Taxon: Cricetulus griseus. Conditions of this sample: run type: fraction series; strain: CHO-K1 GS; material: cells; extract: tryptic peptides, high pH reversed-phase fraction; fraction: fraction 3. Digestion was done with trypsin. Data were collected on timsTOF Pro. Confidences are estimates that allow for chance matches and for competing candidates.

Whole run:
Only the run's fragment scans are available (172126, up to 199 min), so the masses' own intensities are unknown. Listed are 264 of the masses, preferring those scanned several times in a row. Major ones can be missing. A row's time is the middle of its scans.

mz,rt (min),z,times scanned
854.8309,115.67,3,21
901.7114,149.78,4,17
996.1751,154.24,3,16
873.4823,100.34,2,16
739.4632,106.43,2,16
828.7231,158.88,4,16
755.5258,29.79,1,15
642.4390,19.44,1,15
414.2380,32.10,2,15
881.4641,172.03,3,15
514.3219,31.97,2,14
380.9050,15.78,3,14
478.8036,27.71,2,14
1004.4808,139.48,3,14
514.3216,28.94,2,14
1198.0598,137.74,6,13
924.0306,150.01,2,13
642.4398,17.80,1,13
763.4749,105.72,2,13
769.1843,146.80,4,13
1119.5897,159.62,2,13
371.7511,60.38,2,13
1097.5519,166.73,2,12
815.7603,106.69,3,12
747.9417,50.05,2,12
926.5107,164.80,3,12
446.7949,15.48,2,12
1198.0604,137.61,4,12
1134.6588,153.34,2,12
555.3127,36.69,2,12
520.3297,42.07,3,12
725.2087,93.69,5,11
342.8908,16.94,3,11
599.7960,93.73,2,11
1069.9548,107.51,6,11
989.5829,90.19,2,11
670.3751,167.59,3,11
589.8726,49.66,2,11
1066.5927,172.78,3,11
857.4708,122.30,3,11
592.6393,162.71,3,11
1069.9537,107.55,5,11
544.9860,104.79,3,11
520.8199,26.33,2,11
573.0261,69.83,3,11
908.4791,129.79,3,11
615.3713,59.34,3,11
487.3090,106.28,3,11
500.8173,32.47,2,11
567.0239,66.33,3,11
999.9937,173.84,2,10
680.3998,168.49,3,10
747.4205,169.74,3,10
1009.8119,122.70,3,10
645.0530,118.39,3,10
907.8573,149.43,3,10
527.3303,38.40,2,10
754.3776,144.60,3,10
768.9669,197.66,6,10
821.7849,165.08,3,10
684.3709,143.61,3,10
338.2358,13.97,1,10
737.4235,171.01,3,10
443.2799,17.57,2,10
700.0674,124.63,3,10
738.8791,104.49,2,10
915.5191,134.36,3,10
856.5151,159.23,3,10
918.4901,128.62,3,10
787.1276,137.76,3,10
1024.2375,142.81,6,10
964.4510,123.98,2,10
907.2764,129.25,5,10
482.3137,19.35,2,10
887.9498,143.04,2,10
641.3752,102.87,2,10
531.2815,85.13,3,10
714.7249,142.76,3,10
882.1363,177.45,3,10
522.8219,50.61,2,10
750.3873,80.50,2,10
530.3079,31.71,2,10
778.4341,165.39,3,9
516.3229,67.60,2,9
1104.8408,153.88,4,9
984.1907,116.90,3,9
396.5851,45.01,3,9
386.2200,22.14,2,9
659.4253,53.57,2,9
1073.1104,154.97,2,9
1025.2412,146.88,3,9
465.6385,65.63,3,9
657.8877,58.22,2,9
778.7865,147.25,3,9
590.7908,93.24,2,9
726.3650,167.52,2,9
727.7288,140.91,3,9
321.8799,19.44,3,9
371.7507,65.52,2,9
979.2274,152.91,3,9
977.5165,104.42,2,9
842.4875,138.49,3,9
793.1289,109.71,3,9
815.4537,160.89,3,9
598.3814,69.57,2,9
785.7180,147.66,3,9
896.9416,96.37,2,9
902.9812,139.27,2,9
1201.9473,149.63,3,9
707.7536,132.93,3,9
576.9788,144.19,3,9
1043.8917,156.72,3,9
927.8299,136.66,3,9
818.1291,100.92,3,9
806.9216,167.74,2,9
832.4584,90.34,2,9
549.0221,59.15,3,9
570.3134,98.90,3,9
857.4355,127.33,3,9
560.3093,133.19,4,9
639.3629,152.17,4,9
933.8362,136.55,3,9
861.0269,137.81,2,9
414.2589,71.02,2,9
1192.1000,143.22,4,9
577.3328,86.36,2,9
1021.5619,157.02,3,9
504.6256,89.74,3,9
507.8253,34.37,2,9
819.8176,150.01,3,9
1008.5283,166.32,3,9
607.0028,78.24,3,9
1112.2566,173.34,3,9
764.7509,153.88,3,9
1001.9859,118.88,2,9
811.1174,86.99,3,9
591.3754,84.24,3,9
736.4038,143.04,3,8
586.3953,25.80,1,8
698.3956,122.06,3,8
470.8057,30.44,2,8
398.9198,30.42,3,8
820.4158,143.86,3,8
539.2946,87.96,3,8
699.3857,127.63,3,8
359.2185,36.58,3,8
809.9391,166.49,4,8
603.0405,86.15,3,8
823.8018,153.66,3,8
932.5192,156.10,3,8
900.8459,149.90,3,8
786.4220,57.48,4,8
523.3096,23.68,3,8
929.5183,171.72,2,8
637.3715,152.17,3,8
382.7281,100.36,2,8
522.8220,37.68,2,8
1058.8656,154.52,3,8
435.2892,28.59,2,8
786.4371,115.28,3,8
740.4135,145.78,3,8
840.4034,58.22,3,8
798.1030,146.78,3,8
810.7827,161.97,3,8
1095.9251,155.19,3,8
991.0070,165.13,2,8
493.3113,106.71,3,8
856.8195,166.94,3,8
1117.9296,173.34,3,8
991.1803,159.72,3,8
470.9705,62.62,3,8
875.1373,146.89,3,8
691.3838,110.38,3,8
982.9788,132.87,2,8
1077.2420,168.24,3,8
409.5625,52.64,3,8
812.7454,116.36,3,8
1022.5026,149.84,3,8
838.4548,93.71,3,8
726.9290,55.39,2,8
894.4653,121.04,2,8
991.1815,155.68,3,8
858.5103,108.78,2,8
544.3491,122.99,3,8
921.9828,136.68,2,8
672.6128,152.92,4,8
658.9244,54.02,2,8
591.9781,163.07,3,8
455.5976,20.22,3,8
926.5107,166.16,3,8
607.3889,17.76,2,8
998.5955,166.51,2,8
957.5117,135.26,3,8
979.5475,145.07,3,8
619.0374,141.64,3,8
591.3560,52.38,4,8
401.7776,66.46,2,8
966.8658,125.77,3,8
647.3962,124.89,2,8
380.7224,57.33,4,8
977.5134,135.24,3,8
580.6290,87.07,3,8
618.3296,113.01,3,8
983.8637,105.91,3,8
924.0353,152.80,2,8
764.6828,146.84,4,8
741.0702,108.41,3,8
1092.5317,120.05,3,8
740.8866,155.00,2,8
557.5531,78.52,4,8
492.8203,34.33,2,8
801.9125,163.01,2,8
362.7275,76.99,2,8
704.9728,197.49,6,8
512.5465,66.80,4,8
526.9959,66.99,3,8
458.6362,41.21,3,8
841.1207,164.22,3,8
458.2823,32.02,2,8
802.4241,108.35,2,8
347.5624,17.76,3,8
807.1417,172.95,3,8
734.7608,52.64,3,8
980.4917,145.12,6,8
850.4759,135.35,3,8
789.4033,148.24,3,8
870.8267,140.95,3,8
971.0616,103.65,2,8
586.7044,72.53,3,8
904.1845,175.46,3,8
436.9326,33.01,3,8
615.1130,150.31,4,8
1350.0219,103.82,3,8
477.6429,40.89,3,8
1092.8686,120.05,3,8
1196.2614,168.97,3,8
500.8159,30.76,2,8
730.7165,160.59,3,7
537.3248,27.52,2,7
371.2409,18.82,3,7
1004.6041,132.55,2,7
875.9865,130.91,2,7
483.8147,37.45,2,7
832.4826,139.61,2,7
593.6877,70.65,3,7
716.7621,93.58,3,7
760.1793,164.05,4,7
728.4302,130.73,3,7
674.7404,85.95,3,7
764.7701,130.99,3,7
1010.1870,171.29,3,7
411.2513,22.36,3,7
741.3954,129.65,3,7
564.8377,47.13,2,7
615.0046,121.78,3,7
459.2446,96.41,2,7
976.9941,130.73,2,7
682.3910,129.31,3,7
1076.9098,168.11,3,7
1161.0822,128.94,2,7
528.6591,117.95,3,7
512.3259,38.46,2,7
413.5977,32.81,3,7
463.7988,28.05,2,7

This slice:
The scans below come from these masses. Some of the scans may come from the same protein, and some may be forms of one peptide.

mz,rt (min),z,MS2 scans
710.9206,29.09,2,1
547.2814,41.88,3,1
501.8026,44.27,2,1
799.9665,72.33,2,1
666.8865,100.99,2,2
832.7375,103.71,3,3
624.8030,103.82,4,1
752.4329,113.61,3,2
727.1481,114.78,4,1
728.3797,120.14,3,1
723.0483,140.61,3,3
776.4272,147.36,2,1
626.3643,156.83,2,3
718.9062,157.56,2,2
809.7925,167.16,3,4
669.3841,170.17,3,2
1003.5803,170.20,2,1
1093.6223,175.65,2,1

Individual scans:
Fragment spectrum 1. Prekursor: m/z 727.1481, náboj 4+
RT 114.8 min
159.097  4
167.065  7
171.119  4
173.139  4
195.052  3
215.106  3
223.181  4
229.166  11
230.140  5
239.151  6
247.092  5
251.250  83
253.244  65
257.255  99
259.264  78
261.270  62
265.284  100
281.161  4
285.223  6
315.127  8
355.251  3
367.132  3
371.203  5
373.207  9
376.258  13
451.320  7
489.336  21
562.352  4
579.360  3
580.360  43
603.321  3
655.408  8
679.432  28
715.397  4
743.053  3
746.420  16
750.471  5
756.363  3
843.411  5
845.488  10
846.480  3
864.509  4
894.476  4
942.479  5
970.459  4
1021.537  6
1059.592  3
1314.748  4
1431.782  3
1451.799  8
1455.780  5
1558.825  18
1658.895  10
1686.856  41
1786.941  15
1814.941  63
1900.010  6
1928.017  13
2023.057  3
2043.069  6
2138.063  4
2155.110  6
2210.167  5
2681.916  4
Peptide candidates: {"(tmtpro)-ALPC(cam)VVDVRDEQQINNAVEK(tmtpro)": "99%"}
Source protein: Hydroxysteroid dehydrogenase-like protein 2 (I79_012714, G3HPK0)
Peak annotations:
- 371.203: DVR internal
- 376.258: b1
- 451.320: y1
- 489.336: b2
- 562.352: y2-H2O
- 580.360: y2
- 679.432: y3
- 715.397: b10²⁺
- 746.420: b4
- 750.471: y4
- 845.488: b5
- 864.509: y5
- 1021.537: b15²⁺
- 1059.592: b7
- 1314.748: b9
- 1558.825: b11
- 1658.895: a12
- 1686.856: b12
- 1786.941: a13
- 1814.941: b13
- 1928.017: b14
- 2043.069: y15-H2O
- 2138.063: b16-H2O

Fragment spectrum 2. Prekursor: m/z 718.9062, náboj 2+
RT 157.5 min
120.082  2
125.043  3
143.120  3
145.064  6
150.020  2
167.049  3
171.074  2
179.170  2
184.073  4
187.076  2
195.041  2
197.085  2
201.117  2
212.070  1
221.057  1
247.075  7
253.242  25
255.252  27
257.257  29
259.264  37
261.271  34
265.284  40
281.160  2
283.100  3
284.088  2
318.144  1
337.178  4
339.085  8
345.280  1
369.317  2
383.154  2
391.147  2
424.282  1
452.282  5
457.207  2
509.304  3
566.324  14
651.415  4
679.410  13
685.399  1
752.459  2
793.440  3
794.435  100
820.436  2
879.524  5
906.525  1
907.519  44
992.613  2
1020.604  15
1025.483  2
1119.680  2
Peptide candidates: {"(tmtpro)-FGGIDILVNNA": "99%"}
Source protein: Hydroxysteroid dehydrogenase-like protein 2 (I79_012714, G3HPK0)
Peak annotations:
- 120.082: immonium F
- 318.144: y3
- 452.282: b1
- 509.304: b2
- 566.324: b3
- 651.415: a4
- 679.410: b4
- 794.435: b5
- 879.524: a6
- 907.519: b6
- 992.613: a7
- 1020.604: b7
- 1119.680: b8

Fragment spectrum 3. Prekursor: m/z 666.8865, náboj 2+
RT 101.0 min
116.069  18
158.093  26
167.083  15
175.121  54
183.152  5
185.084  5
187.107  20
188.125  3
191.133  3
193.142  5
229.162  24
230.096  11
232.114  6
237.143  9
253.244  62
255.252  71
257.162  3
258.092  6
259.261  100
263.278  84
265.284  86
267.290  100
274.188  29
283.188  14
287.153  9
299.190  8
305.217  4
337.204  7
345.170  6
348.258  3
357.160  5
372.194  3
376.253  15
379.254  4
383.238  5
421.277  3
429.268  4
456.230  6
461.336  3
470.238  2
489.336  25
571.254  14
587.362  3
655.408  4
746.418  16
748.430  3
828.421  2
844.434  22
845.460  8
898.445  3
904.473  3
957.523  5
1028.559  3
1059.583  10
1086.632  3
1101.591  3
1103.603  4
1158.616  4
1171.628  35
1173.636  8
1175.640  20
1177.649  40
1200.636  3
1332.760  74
Against scan 1, the neutral mass is about 1572.80 Da lighter. The peaks in common include scan 1's b1, b2, b4 and b7.
Peptide candidates: {"(tmtpro)-ALPC(cam)VVDVR": "99%"}
Source protein: Hydroxysteroid dehydrogenase-like protein 2 (I79_012714, G3HPK0)
Peak annotations:
- 158.093: y1-NH3
- 175.121: y1
- 257.162: y2-NH3
- 274.188: y2
- 305.217: whole tag
- 348.258: a1
- 372.194: y3-NH3
- 376.253: b1
- 461.336: a2
- 489.336: b2
- 587.362: y5
- 746.418: b4
- 844.434: y7
- 957.523: y8
- 1059.583: b7
- 1332.760: parent

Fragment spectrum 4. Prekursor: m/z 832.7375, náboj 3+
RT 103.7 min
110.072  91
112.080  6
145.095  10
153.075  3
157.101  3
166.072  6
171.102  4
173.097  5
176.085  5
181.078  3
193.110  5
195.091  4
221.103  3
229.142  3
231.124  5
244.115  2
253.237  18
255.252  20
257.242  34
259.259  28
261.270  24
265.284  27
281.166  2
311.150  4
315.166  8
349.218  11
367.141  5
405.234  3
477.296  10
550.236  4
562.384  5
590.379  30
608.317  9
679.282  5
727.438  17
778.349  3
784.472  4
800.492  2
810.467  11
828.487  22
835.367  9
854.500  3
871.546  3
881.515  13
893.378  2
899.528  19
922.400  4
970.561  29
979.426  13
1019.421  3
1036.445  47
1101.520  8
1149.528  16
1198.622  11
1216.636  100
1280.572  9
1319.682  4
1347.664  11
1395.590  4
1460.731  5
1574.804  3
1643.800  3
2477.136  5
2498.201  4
Peptide candidates: {"(tmtpro)-TAIHTAAMDMLGGSGVESQC(cam)R": "99%"}
Source protein: Hydroxysteroid dehydrogenase-like protein 2 (I79_012714, G3HPK0)
Peak annotations:
- 110.072: immonium H
- 315.166: LGGS internal
- 477.296: b2
- 550.236: y4
- 562.384: a3
- 590.379: b3
- 679.282: y5
- 727.438: b4
- 778.349: y6
- 800.492: a5
- 810.467: b5-H2O
- 828.487: b5
- 835.367: y7
- 881.515: b6-H2O
- 899.528: b6
- 922.400: y8
- 970.561: b7
- 979.426: y9
- 1019.421: y10-NH3
- 1036.445: y10
- 1149.528: y11
- 1198.622: b9-H2O
- 1216.636: b9
- 1280.572: y12
- 1347.664: b10
- 1395.590: y13
- 1460.731: b11
- 1574.804: b13
- 1643.800: b14-H2O

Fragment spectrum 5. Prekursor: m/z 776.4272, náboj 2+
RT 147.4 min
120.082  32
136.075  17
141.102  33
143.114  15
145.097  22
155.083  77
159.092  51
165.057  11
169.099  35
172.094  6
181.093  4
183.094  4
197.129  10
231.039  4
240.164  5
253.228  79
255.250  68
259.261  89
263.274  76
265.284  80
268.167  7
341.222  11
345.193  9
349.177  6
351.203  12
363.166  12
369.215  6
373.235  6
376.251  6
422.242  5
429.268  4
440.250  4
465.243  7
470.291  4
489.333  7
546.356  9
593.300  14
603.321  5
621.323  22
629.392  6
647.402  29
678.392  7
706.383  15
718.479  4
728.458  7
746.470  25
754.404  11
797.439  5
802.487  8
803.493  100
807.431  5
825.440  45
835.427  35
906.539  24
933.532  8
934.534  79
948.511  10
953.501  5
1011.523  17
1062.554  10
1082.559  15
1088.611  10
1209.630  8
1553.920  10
Peptide candidates: {"(tmtpro)-AYSAGAWAPAVAL": "60%"}
Source protein: procollagen-proline 3-dioxygenase (P3h3, A0A8C2LBU3), if the peptide is right
Peak annotations:
- 136.075: immonium Y
- 159.092: immonium W
- 376.251: b1
- 470.291: y5
- 754.404: b5
- 807.431: b6-H2O
- 825.440: b6
- 1011.523: b7
- 1082.559: b8

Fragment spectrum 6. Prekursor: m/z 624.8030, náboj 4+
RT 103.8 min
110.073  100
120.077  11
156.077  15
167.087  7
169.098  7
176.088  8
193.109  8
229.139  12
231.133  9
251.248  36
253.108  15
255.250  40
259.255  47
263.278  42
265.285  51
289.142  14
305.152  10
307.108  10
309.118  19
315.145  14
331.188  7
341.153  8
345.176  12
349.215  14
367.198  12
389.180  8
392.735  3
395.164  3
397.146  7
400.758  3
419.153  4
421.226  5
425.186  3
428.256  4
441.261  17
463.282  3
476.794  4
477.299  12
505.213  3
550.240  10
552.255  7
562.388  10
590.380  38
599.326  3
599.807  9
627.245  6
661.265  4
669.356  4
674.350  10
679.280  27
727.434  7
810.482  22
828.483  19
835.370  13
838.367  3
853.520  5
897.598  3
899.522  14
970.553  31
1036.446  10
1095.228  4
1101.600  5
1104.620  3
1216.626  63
Same neutral mass as scan 4, in a different charge state and at about the same time. The peaks in common include scan 4's b5, b6, b7, b9, y4, y5, y7 and y10.
Peptide candidates: {"(tmtpro)-TAIHTAAMDMLGGSGVESQC(cam)R": "99%"}
Source protein: Hydroxysteroid dehydrogenase-like protein 2 (I79_012714, G3HPK0)
Peak annotations:
- 110.073: immonium H
- 441.261: b6-H2O²⁺
- 477.299: b2
- 550.240: y4
- 562.388: a3
- 590.380: b3
- 599.807: b9-H2O²⁺
- 661.265: y5-H2O
- 679.280: y5
- 727.434: b4
- 810.482: b5-H2O
- 828.483: b5
- 835.370: y7
- 899.522: b6
- 970.553: b7
- 1036.446: y10
- 1101.600: b8
- 1216.626: b9

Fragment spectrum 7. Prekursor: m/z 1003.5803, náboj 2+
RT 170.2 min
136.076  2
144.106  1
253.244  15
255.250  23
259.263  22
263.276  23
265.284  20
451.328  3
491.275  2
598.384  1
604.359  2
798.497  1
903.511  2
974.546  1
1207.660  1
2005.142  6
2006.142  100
Peptide candidates: {"(tmtpro)-ADIIADAAYSIFK(tmtpro)": "90%"}
Source protein: Hydroxysteroid dehydrogenase-like protein 2 (I79_012714, G3HPK0)
Peak annotations:
- 136.076: immonium Y
- 451.328: y1
- 491.275: b2
- 598.384: y2
- 604.359: b3
- 798.497: y4
- 903.511: b6
- 974.546: b7
- 2006.142: parent

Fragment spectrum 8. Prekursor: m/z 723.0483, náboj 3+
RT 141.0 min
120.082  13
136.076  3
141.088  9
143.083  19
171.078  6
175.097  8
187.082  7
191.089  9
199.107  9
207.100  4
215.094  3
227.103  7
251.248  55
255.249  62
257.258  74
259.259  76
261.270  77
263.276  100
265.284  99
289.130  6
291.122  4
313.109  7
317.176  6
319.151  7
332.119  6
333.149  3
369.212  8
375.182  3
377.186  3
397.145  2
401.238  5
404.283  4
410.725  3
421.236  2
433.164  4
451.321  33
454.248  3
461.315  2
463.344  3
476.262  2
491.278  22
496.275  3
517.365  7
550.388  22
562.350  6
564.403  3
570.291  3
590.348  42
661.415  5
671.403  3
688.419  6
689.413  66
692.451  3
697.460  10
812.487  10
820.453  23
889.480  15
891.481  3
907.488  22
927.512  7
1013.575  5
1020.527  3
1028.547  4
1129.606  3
Peptide candidates: {"(tmtpro)-ADVVMSMTTDDFVK(tmtpro)": "99%"}
Source protein: Hydroxysteroid dehydrogenase-like protein 2 (I79_012714, G3HPK0)
Peak annotations:
- 120.082: immonium F
- 451.321: y1
- 491.278: b2
- 550.388: y2
- 562.350: a3
- 590.348: b3
- 671.403: b4-H2O
- 689.413: b4
- 697.460: y3
- 812.487: y4
- 820.453: b5
- 889.480: b6-H2O
- 907.488: b6
- 927.512: y5
- 1020.527: b7-H2O
- 1028.547: y6
- 1129.606: y7

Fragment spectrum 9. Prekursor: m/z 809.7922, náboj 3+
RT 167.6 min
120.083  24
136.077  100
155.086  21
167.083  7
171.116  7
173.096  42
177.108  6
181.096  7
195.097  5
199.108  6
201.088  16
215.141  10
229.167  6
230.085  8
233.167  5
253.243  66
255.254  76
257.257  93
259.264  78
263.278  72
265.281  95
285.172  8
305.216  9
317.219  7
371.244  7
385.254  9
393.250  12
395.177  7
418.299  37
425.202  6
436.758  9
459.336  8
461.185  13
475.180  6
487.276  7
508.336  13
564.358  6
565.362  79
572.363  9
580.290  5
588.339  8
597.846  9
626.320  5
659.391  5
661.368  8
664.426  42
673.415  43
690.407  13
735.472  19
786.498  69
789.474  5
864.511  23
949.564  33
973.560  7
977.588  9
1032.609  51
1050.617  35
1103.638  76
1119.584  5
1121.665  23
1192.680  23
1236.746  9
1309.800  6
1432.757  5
Peptide candidates: {"(tmtpro)-LPGTIYTAAEEIEAVGGK(tmtpro)": "99%"}
Source protein: Hydroxysteroid dehydrogenase-like protein 2 (I79_012714, G3HPK0)
Peak annotations:
- 136.077: immonium Y
- 201.088: AE internal
- 418.299: b1
- 508.336: y2
- 565.362: y3
- 572.363: b3
- 664.426: y4
- 673.415: b4
- 735.472: y5
- 786.498: b5
- 864.511: y6
- 949.564: b6
- 977.588: y7
- 1032.609: b7-H2O
- 1050.617: b7
- 1103.638: b8-H2O
- 1121.665: b8
- 1192.680: b9
- 1432.757: b11-H2O

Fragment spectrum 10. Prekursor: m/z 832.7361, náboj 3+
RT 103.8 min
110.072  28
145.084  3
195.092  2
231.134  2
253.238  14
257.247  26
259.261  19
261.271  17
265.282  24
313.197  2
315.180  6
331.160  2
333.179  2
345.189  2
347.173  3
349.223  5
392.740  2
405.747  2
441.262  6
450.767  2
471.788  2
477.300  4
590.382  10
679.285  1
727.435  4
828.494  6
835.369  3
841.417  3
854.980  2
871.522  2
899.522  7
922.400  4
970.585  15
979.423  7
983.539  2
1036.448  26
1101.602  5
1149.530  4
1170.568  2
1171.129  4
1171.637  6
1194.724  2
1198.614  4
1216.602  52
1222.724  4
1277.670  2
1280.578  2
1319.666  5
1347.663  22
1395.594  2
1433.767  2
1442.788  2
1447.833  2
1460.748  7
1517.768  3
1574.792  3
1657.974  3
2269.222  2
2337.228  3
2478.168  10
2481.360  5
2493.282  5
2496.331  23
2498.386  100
Same neutral mass as scan 6, at another charge and at about the same time. Recurring here: that scan's b3, b4, b5, b6, b8, y5, y7 and y10.
Peptide candidates: {"(tmtpro)-TAIHTAAMDMLGGSGVESQC(cam)R": "99%"}
Source protein: Hydroxysteroid dehydrogenase-like protein 2 (I79_012714, G3HPK0)
Peak annotations:
- 110.072: immonium H
- 405.747: b5-H2O²⁺
- 441.262: b6-H2O²⁺
- 477.300: b2
- 590.382: b3
- 679.285: y5
- 727.435: b4
- 828.494: b5
- 835.369: y7
- 899.522: b6
- 922.400: y8
- 979.423: y9
- 1036.448: y10
- 1101.602: b8
- 1149.530: y11
- 1198.614: b9-H2O
- 1280.578: y12
- 1319.666: a10
- 1347.663: b10
- 1395.594: y13
- 1460.748: b11
- 1517.768: b12
- 1574.792: b13
Likely co-fragmented peptide: (tmtpro)-IDQEK(tmtpro)PQPIPYVYGSR, 3+, precursor 833.47. Ions: y7 841.417, b5 1222.724, b7 1447.833, b9 1657.974

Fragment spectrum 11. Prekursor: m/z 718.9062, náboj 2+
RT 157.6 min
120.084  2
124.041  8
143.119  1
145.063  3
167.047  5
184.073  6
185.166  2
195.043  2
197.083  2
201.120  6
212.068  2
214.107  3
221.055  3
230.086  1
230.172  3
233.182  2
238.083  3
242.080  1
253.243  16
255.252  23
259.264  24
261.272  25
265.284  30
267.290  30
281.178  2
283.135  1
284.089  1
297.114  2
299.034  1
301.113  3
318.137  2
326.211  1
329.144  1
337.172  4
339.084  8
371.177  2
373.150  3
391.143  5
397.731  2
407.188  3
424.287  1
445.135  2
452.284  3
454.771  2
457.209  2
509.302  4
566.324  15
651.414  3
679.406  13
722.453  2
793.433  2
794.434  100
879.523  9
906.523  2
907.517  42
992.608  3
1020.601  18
The same precursor as scan 2 and at about the same time. Shared peaks include that scan's b1, b2, b3, b4, b5, b6, b7 and y3.
Peptide candidates: {"(tmtpro)-FGGIDILVNNA": "99%"}
Source protein: Hydroxysteroid dehydrogenase-like protein 2 (I79_012714, G3HPK0)
Peak annotations:
- 301.113: y3-NH3
- 318.137: y3
- 424.287: a1
- 452.284: b1
- 509.302: b2
- 566.324: b3
- 651.414: a4
- 679.406: b4
- 794.434: b5
- 879.523: a6
- 907.517: b6
- 992.608: a7
- 1020.601: b7

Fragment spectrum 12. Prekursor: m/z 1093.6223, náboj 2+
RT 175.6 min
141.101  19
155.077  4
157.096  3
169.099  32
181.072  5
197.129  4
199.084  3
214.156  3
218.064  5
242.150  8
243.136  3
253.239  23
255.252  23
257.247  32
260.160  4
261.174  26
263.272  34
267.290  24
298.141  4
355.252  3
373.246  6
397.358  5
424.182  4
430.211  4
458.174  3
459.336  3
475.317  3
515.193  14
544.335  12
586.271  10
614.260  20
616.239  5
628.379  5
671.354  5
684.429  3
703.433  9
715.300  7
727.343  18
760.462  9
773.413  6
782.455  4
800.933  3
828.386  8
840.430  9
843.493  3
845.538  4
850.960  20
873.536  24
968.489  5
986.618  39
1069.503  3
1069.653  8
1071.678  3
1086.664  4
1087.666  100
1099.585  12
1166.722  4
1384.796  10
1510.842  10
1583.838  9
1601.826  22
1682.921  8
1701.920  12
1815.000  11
Peptide candidates: {"(tmtpro)-AVLDGLLTPAEC(cam)GVLLQL": "99%"}
Source protein: procollagen-proline 3-dioxygenase (P3h3, A0A8C2LBU3)
Peak annotations:
- 242.150: y2-H2O
- 243.136: y2-NH3
- 260.160: y2
- 298.141: PAE internal
- 373.246: y3
- 430.211: C(cam)GVL internal
- 475.317: b2
- 515.193: PAEC(cam)G internal
- 614.260: PAEC(cam)GV internal
- 703.433: b4
- 760.462: b5
- 845.538: a6
- 873.536: b6
- 986.618: b7
- 1069.653: b8-H2O
- 1087.666: b8
- 1099.585: y10
- 1166.722: b9-H2O
- 1384.796: b11
- 1583.838: b13-H2O
- 1601.826: b13
- 1682.921: b14-H2O

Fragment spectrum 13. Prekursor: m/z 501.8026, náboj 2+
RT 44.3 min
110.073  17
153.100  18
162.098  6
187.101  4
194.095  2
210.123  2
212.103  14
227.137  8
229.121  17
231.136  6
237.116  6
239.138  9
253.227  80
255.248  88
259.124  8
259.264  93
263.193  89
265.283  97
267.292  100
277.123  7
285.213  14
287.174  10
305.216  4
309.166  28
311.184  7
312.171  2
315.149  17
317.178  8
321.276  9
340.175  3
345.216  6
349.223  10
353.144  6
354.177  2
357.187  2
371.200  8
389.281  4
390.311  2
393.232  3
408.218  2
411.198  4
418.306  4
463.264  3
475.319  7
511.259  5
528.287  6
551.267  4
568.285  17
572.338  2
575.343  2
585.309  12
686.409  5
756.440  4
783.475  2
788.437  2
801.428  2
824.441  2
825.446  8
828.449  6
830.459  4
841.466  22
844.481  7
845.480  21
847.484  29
Peptide candidates: {"(tmtpro)-LGPGGAAR": "90%"}
Source protein: procollagen-proline 3-dioxygenase (P3h3, A0A8C2LBU3)
Peak annotations:
- 305.216: whole tag
- 357.187: y4-NH3
- 475.319: b2
- 511.259: y6-NH3
- 528.287: y6
- 568.285: y7-NH3
- 585.309: y7
- 686.409: b5

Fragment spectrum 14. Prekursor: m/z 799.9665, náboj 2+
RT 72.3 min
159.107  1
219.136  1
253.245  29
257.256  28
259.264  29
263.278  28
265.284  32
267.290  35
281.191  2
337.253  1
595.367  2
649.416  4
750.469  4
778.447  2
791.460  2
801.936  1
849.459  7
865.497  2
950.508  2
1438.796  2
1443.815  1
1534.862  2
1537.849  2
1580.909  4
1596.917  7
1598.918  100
Peptide candidates: {"(tmtpro)-TNTLDTPTK(tmtpro)": "75%"}
Source protein: Hydroxysteroid dehydrogenase-like protein 2 (I79_012714, G3HPK0), if the peptide is right
Peak annotations:
- 649.416: y3
- 750.469: y4
- 791.460: parent-NH3²⁺
- 849.459: b5
- 865.497: y5
- 950.508: b6
- 1598.918: parent

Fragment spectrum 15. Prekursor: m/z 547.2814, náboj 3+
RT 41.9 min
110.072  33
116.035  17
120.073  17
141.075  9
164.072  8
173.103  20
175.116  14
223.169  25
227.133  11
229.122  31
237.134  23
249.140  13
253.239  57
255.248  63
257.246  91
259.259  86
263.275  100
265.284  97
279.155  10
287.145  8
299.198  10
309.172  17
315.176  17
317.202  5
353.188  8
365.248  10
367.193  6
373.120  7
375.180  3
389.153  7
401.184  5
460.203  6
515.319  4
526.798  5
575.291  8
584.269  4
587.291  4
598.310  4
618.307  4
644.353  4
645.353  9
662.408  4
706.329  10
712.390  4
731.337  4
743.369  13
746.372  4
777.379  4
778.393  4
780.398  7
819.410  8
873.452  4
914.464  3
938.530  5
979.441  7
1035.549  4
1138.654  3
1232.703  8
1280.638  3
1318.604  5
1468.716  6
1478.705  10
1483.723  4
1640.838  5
Peptide candidates: {"(tmtpro)-RAEC(cam)LTQC(cam)AAR": "90%"}
Source protein: procollagen-proline 3-dioxygenase (P3h3, A0A8C2LBU3)
Peak annotations:
- 175.116: y1
- 460.203: y4-NH3
- 515.319: b2-NH3
- 644.353: b3-NH3
- 706.329: y6
- 819.410: y7
- 979.441: y8
- 1035.549: b6

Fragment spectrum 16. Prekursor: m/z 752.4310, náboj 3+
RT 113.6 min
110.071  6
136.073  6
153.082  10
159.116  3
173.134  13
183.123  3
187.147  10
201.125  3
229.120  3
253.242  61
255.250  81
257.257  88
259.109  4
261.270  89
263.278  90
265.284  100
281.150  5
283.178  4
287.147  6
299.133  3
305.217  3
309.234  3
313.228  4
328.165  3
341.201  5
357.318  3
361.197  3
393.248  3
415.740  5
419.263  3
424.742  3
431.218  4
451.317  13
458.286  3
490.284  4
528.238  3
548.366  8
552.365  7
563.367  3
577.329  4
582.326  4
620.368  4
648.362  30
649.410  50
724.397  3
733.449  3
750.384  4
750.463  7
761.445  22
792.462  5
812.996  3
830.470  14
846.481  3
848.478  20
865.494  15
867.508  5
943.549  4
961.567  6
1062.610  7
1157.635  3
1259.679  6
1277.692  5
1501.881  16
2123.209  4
Peptide candidates: {"(tmtpro)-NASAISLTNTLDTPTK(tmtpro)": "99%"}
Source protein: Hydroxysteroid dehydrogenase-like protein 2 (I79_012714, G3HPK0)
Peak annotations:
- 419.263: b1
- 424.742: y5-NH3²⁺
- 451.317: y1
- 552.365: y2
- 577.329: b3
- 620.368: a4
- 648.362: b4
- 649.410: y3
- 733.449: y4-NH3
- 750.463: y4
- 761.445: b5
- 830.470: b6-H2O
- 848.478: b6
- 865.494: y5
- 943.549: b7-H2O
- 961.567: b7
- 1062.610: b8
- 1259.679: b10-H2O
- 1277.692: b10

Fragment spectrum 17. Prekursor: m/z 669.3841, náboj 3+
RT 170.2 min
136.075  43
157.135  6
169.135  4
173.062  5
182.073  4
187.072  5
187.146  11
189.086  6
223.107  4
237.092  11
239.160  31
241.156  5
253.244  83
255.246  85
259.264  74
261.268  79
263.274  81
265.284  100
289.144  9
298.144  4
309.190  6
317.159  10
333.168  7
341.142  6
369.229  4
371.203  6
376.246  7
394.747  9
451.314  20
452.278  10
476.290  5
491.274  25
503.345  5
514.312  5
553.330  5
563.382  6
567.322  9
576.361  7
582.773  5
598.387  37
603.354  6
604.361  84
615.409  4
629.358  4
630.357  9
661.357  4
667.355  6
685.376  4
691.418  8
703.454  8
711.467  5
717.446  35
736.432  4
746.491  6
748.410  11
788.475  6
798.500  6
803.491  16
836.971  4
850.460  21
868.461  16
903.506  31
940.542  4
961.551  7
Same neutral mass as scan 7, in a different charge state and at about the same time. The peaks in common include that scan's b2, b3, b6, y2 and y4.
Peptide candidates: {"(tmtpro)-ADIIADAAYSIFK(tmtpro)": "99%"}
Source protein: Hydroxysteroid dehydrogenase-like protein 2 (I79_012714, G3HPK0)
Peak annotations:
- 136.075: immonium Y
- 376.246: b1
- 451.314: y1
- 491.274: b2
- 576.361: a3
- 598.387: y2
- 604.361: b3
- 711.467: y3
- 717.446: b4
- 788.475: b5
- 798.500: y4
- 903.506: b6
- 961.551: y5

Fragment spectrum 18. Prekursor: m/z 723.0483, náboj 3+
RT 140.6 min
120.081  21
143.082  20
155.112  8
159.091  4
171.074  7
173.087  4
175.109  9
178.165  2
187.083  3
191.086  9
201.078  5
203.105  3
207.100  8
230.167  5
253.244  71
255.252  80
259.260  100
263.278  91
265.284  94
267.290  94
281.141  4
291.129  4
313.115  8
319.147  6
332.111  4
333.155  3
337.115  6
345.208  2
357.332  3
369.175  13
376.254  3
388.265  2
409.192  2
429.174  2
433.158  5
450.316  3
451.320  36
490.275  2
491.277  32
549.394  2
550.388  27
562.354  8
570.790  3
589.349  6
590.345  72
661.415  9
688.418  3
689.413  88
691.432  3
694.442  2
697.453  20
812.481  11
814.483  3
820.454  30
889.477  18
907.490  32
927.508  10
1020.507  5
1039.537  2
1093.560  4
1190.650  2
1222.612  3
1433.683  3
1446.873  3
The same precursor as scan 8 and at about the same time. The peaks in common include scan 8's b4, b5, b6, y1, y2, y3, y4 and y5.
Peptide candidates: {"(tmtpro)-ADVVMSMTTDDFVK(tmtpro)": "99%"}
Source protein: Hydroxysteroid dehydrogenase-like protein 2 (I79_012714, G3HPK0)
Peak annotations:
- 120.081: immonium F
- 376.254: b1
- 433.158: TTDD internal
- 451.320: y1
- 491.277: b2
- 550.388: y2
- 562.354: a3
- 590.345: b3
- 661.415: a4
- 689.413: b4
- 697.453: y3
- 812.481: y4
- 820.454: b5
- 889.477: b6-H2O
- 907.490: b6
- 927.508: y5
- 1020.507: b7-H2O
- 1222.612: b9-H2O

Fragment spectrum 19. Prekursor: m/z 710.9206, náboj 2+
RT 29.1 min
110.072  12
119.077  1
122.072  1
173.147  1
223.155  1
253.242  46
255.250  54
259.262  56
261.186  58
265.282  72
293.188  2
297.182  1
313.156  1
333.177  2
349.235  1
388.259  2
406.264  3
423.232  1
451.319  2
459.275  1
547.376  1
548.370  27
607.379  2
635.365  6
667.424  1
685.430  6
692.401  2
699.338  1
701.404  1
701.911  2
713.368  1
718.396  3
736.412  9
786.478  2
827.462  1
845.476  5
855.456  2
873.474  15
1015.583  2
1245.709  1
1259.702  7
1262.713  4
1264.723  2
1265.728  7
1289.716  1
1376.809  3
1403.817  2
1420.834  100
Peptide candidates: {"(tmtpro)-TTQTHPK(tmtpro)": "99%"}
Source protein: Hydroxysteroid dehydrogenase-like protein 2 (I79_012714, G3HPK0)
Peak annotations:
- 110.072: immonium H
- 406.264: b1
- 451.319: y1
- 548.370: y2
- 635.365: b3
- 667.424: y3-H2O
- 685.430: y3
- 701.911: parent-H2O²⁺
- 736.412: b4
- 786.478: y4
- 845.476: a5
- 855.456: b5-H2O
- 873.474: b5
- 1015.583: y6
- 1420.834: parent

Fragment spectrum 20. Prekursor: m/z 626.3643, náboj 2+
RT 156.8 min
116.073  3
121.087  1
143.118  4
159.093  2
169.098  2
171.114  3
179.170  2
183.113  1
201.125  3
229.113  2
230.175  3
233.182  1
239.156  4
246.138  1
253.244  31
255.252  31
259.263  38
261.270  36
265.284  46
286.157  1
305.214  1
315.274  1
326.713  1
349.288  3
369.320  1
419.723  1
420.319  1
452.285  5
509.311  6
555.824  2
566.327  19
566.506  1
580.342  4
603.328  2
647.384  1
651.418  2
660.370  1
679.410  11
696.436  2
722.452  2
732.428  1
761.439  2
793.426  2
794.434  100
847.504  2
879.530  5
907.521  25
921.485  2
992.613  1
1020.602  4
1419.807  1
Against scan 2, the neutral mass is about 185.08 Da lighter. Recurring here: that scan's b1, b2, b3, b4, b5, b6 and b7.
Peptide candidates: {"(tmtpro)-FGGIDILVN": "98%"}
Source protein: Hydroxysteroid dehydrogenase-like protein 2 (I79_012714, G3HPK0)
Peak annotations:
- 305.214: whole tag
- 452.285: b1
- 509.311: b2
- 566.327: b3
- 651.418: a4
- 679.410: b4
- 794.434: b5
- 879.530: a6
- 907.521: b6
- 992.613: a7
- 1020.602: b7

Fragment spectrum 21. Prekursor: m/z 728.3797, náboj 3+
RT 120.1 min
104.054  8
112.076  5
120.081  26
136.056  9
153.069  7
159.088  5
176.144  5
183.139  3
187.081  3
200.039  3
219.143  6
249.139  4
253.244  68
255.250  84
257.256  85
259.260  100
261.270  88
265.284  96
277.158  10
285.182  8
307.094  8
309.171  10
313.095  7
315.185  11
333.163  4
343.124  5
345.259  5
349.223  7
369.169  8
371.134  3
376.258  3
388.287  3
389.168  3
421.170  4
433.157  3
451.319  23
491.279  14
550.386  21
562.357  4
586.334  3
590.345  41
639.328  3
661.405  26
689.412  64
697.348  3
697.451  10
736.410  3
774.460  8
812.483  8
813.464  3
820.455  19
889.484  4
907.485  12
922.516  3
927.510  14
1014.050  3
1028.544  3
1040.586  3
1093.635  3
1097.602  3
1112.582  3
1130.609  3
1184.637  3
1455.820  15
Compared with scan 8, this peptide measures about 15.99 Da heavier. Shared peaks include that scan's b5, b6, y1, y2, y3, y4, y5 and y6.
Peptide candidates: {"(tmtpro)-ADVVMSM(ox)TTDDFVK(tmtpro)": "99%"}
Source protein: Hydroxysteroid dehydrogenase-like protein 2 (I79_012714, G3HPK0)
Peak annotations:
- 104.054: immonium M
- 120.081: immonium F
- 433.157: TTDD internal
- 451.319: y1
- 491.279: b2
- 550.386: y2
- 562.357: a3
- 590.345: b3
- 689.412: b4
- 697.451: y3
- 812.483: y4
- 820.455: b5
- 889.484: b6-H2O
- 907.485: b6
- 927.510: y5
- 1028.544: y6
- 1112.582: y7-NH3

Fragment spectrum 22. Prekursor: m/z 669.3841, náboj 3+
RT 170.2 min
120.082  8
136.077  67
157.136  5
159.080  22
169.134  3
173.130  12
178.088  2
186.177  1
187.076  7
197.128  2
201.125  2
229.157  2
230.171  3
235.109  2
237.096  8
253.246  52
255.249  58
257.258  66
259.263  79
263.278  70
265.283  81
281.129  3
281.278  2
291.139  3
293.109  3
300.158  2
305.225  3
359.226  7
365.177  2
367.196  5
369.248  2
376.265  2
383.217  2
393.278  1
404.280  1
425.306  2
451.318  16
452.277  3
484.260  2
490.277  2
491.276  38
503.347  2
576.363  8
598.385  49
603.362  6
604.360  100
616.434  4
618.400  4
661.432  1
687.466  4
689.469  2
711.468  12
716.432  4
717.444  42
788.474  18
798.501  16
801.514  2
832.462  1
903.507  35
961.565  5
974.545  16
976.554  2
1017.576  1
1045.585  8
Same precursor as scan 17 and at about the same time. Shared peaks include scan 17's b4, b5, b6, y1, y2, y3, y4 and y5.
Peptide candidates: {"(tmtpro)-ADIIADAAYSIFK(tmtpro)": "99%"}
Source protein: Hydroxysteroid dehydrogenase-like protein 2 (I79_012714, G3HPK0)
Peak annotations:
- 120.082: immonium F
- 136.077: immonium Y
- 235.109: AY internal
- 451.318: y1
- 491.276: b2
- 576.363: a3
- 598.385: y2
- 604.360: b3
- 711.468: y3
- 717.444: b4
- 788.474: b5
- 798.501: y4
- 903.507: b6
- 961.565: y5
- 974.545: b7
- 1045.585: b8

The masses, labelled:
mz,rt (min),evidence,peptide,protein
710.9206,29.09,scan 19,(tmtpro)-TTQTHPK(tmtpro),Hydroxysteroid dehydrogenase-like protein 2 (G3HPK0)
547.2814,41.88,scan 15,(tmtpro)-RAEC(cam)LTQC(cam)AAR,P3h3
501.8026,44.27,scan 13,(tmtpro)-LGPGGAAR,P3h3
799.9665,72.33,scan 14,(tmtpro)-TNTLDTPTK(tmtpro) (uncertain),"Hydroxysteroid dehydrogenase-like protein 2 (G3HPK0), if the peptide is right"
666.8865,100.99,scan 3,(tmtpro)-ALPC(cam)VVDVR,Hydroxysteroid dehydrogenase-like protein 2 (G3HPK0)
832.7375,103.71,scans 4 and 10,(tmtpro)-TAIHTAAMDMLGGSGVESQC(cam)R,Hydroxysteroid dehydrogenase-like protein 2 (G3HPK0)
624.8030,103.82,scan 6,(tmtpro)-TAIHTAAMDMLGGSGVESQC(cam)R,Hydroxysteroid dehydrogenase-like protein 2 (G3HPK0)
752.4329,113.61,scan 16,(tmtpro)-NASAISLTNTLDTPTK(tmtpro),Hydroxysteroid dehydrogenase-like protein 2 (G3HPK0)
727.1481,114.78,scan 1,(tmtpro)-ALPC(cam)VVDVRDEQQINNAVEK(tmtpro),Hydroxysteroid dehydrogenase-like protein 2 (G3HPK0)
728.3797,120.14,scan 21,(tmtpro)-ADVVMSM(ox)TTDDFVK(tmtpro),Hydroxysteroid dehydrogenase-like protein 2 (G3HPK0)
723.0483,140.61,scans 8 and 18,(tmtpro)-ADVVMSMTTDDFVK(tmtpro),Hydroxysteroid dehydrogenase-like protein 2 (G3HPK0)
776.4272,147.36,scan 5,(tmtpro)-AYSAGAWAPAVAL (uncertain),"P3h3, if the peptide is right"
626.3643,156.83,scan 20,(tmtpro)-FGGIDILVN,Hydroxysteroid dehydrogenase-like protein 2 (G3HPK0)
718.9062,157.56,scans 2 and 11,(tmtpro)-FGGIDILVNNA,Hydroxysteroid dehydrogenase-like protein 2 (G3HPK0)
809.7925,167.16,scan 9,(tmtpro)-LPGTIYTAAEEIEAVGGK(tmtpro),Hydroxysteroid dehydrogenase-like protein 2 (G3HPK0)
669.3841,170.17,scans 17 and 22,(tmtpro)-ADIIADAAYSIFK(tmtpro),Hydroxysteroid dehydrogenase-like protein 2 (G3HPK0)
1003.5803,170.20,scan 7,(tmtpro)-ADIIADAAYSIFK(tmtpro),Hydroxysteroid dehydrogenase-like protein 2 (G3HPK0)
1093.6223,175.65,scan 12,(tmtpro)-AVLDGLLTPAEC(cam)GVLLQL,P3h3

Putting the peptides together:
- Scans 1, 2, 3, 4, 6, 7, 8, 9, 10, 11, 16, 17, 18, 19, 20, 21 and 22: 10 peptides of Hydroxysteroid dehydrogenase-like protein 2 (I79_012714, G3HPK0). These scans cover residues 43-87, 92-116, 199-219, 221-233 and 462-475 of its 515 residues. Scan 14 may belong here too.
- Scans 12, 13 and 15: 3 peptides of procollagen-proline 3-dioxygenase (P3h3, A0A8C2LBU3). These scans cover residues 120-130, 132-139 and 465-482 of its 736 residues. Scan 5 may belong here too.